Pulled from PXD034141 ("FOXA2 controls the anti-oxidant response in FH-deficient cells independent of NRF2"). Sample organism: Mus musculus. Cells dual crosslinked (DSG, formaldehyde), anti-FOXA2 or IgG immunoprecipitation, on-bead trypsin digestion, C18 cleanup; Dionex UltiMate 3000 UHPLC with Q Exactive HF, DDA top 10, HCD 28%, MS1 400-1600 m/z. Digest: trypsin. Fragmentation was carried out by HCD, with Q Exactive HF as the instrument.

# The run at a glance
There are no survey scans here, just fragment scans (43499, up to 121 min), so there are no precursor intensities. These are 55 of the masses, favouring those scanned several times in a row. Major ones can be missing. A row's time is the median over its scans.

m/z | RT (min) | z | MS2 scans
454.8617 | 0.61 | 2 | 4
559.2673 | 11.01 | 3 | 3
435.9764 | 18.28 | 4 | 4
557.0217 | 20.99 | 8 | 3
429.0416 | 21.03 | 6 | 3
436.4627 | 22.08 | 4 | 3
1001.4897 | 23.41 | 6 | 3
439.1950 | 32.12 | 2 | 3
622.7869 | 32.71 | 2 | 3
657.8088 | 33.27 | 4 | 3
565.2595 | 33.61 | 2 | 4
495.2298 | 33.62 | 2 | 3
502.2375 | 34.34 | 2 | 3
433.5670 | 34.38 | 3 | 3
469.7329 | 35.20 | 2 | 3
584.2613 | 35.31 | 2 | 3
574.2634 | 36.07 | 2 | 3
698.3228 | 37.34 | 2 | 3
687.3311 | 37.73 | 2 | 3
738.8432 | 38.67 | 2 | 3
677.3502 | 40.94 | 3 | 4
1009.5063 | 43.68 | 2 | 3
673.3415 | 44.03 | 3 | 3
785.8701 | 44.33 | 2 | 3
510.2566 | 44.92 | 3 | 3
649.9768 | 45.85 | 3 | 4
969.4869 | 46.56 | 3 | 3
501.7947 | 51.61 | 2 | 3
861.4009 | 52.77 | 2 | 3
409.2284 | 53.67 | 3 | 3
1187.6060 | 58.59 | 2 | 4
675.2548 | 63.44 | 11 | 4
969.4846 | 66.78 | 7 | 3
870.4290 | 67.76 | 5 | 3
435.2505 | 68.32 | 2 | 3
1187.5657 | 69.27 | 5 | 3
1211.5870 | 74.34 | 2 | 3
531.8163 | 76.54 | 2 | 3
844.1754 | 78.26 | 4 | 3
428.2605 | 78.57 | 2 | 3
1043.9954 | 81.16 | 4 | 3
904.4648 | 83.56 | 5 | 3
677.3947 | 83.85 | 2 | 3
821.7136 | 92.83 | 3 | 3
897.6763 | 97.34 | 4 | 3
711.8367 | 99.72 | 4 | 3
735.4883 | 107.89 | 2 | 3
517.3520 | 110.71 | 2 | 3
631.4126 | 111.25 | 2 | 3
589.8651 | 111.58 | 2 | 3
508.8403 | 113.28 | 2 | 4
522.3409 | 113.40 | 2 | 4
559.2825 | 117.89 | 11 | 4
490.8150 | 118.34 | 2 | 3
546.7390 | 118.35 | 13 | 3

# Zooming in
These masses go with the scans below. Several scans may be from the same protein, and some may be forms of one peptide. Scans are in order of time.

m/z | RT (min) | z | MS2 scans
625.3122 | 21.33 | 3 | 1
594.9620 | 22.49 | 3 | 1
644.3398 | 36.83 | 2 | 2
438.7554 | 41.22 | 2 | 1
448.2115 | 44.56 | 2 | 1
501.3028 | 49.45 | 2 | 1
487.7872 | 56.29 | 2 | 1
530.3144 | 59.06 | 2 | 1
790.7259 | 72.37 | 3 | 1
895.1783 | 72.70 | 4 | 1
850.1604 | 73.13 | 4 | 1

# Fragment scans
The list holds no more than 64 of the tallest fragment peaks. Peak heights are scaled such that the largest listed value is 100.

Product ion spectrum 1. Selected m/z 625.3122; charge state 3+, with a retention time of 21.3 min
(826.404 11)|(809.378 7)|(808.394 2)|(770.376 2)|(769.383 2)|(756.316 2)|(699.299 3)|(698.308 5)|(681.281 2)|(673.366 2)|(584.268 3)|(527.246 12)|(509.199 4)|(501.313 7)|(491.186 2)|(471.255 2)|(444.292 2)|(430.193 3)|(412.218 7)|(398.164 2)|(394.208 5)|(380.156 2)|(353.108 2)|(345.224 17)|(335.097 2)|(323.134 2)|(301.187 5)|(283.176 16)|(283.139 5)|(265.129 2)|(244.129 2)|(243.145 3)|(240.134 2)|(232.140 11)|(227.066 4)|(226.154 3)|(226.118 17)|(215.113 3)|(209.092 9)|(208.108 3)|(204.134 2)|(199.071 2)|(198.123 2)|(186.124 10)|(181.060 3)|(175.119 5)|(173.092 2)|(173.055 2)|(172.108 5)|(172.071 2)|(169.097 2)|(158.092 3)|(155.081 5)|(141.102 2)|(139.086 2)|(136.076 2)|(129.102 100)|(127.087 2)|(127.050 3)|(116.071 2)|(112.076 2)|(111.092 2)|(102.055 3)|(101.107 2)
Ion assignments: none made
Plausible peptides: no confident match

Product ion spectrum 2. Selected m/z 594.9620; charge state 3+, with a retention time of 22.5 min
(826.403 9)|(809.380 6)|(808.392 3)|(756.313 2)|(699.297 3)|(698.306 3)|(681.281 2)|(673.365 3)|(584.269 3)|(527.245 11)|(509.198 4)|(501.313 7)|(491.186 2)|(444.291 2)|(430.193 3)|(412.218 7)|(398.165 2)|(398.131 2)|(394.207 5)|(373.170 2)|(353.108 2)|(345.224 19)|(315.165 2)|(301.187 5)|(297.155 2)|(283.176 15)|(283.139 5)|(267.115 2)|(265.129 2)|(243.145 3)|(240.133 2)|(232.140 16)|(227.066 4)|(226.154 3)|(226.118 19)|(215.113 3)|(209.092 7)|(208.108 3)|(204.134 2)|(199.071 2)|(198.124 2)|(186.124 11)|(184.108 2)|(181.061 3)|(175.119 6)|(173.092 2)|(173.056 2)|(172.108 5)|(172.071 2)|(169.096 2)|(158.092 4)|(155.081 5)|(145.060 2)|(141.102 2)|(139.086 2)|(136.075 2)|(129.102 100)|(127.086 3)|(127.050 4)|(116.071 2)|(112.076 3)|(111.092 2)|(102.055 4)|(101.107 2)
Ion assignments: 175.12 y1 +R, 232.14 y2 +G, 826.40 b8, 158.09 y1-17, 215.11 y2-17, 584.27 b5-17, 808.39 b8-18, 809.38 b8-17, 102.06 E immonium
Plausible peptides:
* SREDLAGPDIGASPQGGR	30%
* other	70%
Protein: Ras-specific guanine nucleotide-releasing factor RalGPS2 (Ralgps2, Q9ERD6), if the peptide is right

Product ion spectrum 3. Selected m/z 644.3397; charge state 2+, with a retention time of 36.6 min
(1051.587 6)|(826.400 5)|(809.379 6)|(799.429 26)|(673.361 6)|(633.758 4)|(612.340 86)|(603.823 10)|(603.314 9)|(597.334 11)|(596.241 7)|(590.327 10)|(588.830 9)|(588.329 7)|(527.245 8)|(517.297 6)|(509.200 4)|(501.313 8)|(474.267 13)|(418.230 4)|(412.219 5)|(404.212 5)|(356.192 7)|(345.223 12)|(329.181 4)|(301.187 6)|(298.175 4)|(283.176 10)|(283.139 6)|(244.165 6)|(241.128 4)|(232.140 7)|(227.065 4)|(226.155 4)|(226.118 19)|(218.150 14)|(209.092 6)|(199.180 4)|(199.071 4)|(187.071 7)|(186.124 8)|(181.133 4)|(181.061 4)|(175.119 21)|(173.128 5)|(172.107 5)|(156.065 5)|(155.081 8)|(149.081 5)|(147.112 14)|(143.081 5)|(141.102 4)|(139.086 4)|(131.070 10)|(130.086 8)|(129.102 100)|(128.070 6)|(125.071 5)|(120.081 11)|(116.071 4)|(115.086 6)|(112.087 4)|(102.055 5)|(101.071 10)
Ion assignments: 175.12 y1 +R, 345.22 y3 +AV, 474.27 y4 +Q(deam), 603.31 y5 +E, 301.19 b3 +KAT, 283.18 b3-18, 102.06 E immonium, 112.09 R-17 immonium
Plausible peptides:
* KATGPVMEQ(deam)AVR	85%
* other	15%
Protein: Probable ATP-dependent RNA helicase DDX56 (Ddx56, Q9D0R4)

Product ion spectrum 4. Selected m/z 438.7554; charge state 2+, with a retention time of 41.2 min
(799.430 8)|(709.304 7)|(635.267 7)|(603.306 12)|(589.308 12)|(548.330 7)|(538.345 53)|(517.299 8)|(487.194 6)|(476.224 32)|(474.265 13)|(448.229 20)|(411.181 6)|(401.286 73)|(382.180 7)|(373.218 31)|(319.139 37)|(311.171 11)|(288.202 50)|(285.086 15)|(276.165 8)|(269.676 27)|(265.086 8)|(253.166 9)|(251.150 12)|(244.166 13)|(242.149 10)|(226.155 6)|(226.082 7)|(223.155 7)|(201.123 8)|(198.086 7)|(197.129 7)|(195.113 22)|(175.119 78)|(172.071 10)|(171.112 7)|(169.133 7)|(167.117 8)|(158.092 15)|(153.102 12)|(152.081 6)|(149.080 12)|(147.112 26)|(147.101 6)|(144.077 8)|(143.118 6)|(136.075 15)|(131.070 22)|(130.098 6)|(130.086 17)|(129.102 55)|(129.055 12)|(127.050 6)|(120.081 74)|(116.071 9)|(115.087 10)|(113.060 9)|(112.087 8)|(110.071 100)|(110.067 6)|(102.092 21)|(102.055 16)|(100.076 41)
Ion assignments: 175.12 y1 +R, 288.20 y2 +I, 401.29 y3 +L, 538.35 y4 +H, 269.68 y4(2+), 226.08 b2 +QN(-nh3), 476.22 b4 +IH, 589.31 b5 +L, 158.09 y1-17, 198.09 a2, 311.17 a3, 448.23 a4, 110.07 H immonium, 112.09 R-17 immonium
Plausible peptides:
* QN(-nh3)IHLIR	35%
* Q(-nh3)NIHLIR	30%
* other	35%
The doubt is over which residue is modified.
Protein: Probable ribosome biogenesis protein RLP24 (Rsl24d1, Q99L28), if the peptide is right

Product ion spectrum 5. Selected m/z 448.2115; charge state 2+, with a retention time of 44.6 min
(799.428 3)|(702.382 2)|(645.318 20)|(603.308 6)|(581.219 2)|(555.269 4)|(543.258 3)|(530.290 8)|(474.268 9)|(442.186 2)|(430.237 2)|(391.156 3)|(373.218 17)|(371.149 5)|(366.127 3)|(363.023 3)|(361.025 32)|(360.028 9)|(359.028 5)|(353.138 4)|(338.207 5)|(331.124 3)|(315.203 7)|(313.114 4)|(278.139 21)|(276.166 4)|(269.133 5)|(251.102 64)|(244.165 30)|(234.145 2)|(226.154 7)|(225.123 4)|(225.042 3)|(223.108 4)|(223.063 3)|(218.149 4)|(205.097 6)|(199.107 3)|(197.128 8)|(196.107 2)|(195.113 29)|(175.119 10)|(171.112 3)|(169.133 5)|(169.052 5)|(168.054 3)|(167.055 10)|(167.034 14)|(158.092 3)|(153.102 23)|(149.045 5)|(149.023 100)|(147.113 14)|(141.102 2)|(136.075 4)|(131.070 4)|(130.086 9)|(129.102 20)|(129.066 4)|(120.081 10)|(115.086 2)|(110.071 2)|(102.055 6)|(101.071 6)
Ion assignments: 147.11 y1 +K, 218.15 y2 +A, 315.20 y3 +P, 645.32 y7, 251.10 b2 +YS, 581.22 b6, 129.10 y1-18, 130.09 y1-17, 223.11 a2, 331.12 internal-GASD, 136.08 Y immonium
Plausible peptides:
* YSGASDPAK	98%
Protein: Transmembrane serine protease 6 (Tmprss6, A0A2R8VHU4)

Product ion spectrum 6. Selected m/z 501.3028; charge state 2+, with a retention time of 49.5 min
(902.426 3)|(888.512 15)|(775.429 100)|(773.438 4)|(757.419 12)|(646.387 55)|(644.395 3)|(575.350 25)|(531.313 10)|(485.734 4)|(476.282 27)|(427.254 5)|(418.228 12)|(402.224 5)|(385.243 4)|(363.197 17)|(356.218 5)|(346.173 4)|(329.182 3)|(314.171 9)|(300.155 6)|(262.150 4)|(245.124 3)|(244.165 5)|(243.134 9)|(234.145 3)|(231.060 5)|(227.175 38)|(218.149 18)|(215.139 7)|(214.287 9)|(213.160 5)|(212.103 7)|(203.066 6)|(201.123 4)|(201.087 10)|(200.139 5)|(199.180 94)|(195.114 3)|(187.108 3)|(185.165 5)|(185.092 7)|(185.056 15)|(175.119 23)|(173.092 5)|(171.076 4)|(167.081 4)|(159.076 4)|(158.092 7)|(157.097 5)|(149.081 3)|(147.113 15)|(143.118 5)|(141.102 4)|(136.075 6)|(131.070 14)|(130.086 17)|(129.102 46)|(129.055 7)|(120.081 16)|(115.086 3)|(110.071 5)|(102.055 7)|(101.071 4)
Ion assignments: 175.12 y1 +R, 262.15 y2 +S, 363.20 y3 +T, 476.28 y4 +L, 575.35 y5 +V, 646.39 y6 +A, 775.43 y7 +E, 888.51 y8 +L, 227.18 b2 +LL, 356.22 b3 +E, 427.25 b4 +A, 158.09 y1-17, 245.12 y2-17, 346.17 y3-17, 757.42 y7-18, 199.18 a2, 173.09 internal-EA-28, 185.17 internal-VL-28, 201.09 internal-EA, 213.16 internal-VL, 215.14 internal-LT, 243.13 internal-LE, 300.16 internal-EAV, 314.17 internal-LEA, 385.24 internal-AVLT, 102.06 E immonium
Plausible peptides:
* LLEAVLTSR	99%
Protein: Nucleolar complex protein 4 homolog (Noc4l, Q8BHY2)

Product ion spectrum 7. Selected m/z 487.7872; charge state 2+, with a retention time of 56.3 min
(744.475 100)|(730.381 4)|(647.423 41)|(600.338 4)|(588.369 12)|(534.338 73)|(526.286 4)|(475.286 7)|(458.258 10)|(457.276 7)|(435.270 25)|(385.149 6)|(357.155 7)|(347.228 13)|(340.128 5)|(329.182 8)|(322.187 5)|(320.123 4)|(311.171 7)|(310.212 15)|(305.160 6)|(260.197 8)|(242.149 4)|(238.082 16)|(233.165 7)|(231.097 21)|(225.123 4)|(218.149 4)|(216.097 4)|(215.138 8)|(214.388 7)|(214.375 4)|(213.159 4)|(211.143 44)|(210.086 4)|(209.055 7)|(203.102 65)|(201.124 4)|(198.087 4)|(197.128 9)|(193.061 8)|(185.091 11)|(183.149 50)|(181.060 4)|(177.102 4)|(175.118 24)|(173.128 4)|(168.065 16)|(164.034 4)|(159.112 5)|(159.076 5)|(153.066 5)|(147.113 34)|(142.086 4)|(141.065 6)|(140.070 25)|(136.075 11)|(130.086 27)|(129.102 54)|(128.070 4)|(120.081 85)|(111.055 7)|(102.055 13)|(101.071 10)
Ion assignments: 175.12 y1 +R, 322.19 y2 +F, 435.27 y3 +L, 534.34 y4 +V, 647.42 y5 +L, 744.48 y6 +P, 231.10 b2 +TE, 305.16 y2-17, 203.10 a2, 183.15 internal-PL-28, 211.14 internal-PL, 213.16 internal-LV, 310.21 internal-PLV, 102.06 E immonium, 120.08 F immonium
Plausible peptides:
* TEPLVLFR	99%
Protein: Nucleolar protein 11 (Nol11, Q8BJW5)

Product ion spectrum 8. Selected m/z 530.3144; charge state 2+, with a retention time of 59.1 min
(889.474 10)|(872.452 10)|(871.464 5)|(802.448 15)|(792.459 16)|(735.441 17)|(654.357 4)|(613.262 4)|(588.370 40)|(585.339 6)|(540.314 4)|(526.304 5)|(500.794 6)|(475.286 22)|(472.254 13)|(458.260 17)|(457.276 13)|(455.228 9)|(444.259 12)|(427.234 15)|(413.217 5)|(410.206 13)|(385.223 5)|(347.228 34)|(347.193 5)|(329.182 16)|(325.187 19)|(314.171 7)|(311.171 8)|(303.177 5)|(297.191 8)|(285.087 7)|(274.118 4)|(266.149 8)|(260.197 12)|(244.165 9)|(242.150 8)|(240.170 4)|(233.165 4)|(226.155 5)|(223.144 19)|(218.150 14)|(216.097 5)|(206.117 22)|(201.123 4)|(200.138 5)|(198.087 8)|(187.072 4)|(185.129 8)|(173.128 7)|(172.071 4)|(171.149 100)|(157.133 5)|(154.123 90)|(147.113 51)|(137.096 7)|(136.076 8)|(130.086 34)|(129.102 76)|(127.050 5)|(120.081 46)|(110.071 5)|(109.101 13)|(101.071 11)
Ion assignments: 147.11 y1 +K, 218.15 y2 +A, 347.19 y3 +E, 475.29 y4 +K, 588.37 y5 +L, 735.44 y6 +F, 325.19 b3 +VKN(-nh3), 472.25 b4 +F, 585.34 b5 +L, 129.10 y1-18, 130.09 y1-17, 200.14 y2-18, 201.12 y2-17, 329.18 y3-18, 457.28 y4-18, 458.26 y4-17, 455.23 b4-17, 297.19 a3, 444.26 a4, 120.08 F immonium
Plausible peptides:
* VKN(-nh3)FLKEAK	70%
* other	30%
Protein: Clathrin heavy chain 1 (Cltc, Q68FD5), if the peptide is right

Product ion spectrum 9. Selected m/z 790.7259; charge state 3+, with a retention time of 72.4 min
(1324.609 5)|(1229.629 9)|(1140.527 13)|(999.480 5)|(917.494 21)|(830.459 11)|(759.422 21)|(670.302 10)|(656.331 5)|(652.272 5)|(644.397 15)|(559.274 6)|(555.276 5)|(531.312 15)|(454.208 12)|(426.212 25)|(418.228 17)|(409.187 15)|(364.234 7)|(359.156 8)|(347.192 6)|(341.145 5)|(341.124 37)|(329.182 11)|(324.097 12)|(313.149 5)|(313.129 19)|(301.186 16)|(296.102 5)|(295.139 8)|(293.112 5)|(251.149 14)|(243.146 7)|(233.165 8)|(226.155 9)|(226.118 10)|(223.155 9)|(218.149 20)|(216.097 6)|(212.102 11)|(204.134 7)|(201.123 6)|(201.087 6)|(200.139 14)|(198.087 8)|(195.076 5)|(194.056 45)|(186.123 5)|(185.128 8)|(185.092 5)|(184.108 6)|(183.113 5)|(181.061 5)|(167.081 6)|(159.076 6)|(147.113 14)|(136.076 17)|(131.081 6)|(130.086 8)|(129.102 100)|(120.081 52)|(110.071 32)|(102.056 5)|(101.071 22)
Ion assignments: 147.11 y1 +K, 218.15 y2 +A, 347.19 y3 +E, 418.23 y4 +A, 531.31 y5 +I, 644.40 y6 +L, 555.28 b5, 670.30 b6 +D, 1324.61 b12, 129.10 y1-18, 130.09 y1-17, 200.14 y2-18, 201.12 y2-17, 329.18 y3-18, 185.09 b2-18, 101.07 Q immonium, 102.06 E immonium, 110.07 H immonium, 136.08 Y immonium
Plausible peptides:
* TTLQQ(-nh3)DPSAHVYWESLIAEAK	20%
* TTLQ(-nh3)QDPSAHVYWESLIAEAK	20%
* other	60%
The doubt is over which residue is modified.
Protein: Interferon 1ha3 (If1ha3, A0A7R8C3K6), if the peptide is right

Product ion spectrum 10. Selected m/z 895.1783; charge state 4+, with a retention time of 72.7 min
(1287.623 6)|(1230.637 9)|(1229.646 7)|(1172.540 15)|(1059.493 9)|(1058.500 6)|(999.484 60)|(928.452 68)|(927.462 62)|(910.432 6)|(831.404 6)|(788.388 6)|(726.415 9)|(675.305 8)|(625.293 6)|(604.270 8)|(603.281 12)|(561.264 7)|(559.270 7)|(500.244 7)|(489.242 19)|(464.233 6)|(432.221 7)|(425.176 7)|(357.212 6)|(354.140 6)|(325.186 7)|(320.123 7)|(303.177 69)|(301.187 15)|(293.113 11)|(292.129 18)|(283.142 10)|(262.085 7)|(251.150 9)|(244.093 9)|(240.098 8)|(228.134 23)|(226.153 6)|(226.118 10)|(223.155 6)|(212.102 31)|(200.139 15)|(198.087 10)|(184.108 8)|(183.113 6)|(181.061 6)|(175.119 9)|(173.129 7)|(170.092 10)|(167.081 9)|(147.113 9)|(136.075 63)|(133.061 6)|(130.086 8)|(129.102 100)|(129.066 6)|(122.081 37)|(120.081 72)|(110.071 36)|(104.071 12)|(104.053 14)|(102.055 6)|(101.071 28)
Ion assignments: 147.11 y1 +K, 999.48 y8, 500.24 y8(2+), 1172.54 y20(2+), 293.11 b2 +YE, 129.10 y1-18, 130.09 y1-17, 604.27 b5-18, 101.07 Q immonium, 102.06 E immonium, 104.05 M immonium, 136.08 Y immonium
Plausible peptides:
* YEDTLLLEEQPTAGENEM(ox)VIMRPGN(deam)KYEYK	20%
* YEDTLLLEEQPTAGENEMVIM(ox)RPGN(deam)KYEYK	15%
* other	65%
The doubt is over which residue is modified.
Protein: Thioredoxin-interacting protein (Txnip, Q8BG60), if the peptide is right

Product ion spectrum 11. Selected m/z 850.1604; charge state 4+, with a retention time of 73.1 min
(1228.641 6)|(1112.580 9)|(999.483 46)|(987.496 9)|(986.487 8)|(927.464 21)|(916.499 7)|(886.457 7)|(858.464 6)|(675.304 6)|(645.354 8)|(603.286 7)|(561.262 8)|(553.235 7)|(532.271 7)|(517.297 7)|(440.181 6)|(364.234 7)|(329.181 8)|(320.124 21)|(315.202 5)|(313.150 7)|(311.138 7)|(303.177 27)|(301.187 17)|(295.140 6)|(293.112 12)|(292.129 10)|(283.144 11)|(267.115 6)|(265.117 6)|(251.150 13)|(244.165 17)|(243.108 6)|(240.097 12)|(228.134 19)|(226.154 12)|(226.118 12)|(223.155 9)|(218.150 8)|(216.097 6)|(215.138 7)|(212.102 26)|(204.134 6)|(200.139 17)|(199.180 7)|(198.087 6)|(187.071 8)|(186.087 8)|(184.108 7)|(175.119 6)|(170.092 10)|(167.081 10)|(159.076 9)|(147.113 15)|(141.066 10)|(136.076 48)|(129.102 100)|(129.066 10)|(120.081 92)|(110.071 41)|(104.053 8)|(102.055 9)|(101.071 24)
Ion assignments: none made
Plausible peptides: no confident match

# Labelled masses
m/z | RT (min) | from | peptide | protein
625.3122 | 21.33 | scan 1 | unassigned | -
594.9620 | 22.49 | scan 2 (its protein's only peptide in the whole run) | SREDLAGPDIGASPQGGR (only a guess) | Ralgps2, if the peptide is right (rests on one peptide)
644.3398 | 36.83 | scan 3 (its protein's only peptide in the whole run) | KATGPVMEQ(deam)AVR | Ddx56 (rests on one peptide)
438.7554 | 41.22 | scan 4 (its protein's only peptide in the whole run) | QN(-nh3)IHLIR (only a guess) | Rsl24d1, if the peptide is right (rests on one peptide)
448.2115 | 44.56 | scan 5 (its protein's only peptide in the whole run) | YSGASDPAK | Tmprss6 (rests on one peptide)
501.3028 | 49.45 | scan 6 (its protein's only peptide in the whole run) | LLEAVLTSR | Noc4l (rests on one peptide)
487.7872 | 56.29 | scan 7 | TEPLVLFR | Nol11
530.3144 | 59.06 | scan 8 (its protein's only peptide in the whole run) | VKN(-nh3)FLKEAK (uncertain) | Cltc, if the peptide is right (rests on one peptide)
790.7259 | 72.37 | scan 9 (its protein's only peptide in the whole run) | TTLQQ(-nh3)DPSAHVYWESLIAEAK (only a guess) | If1ha3, if the peptide is right (rests on one peptide)
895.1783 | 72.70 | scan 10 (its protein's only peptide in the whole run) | YEDTLLLEEQPTAGENEM(ox)VIMRPGN(deam)KYEYK (only a guess) | Txnip, if the peptide is right (rests on one peptide)
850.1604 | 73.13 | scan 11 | unassigned | -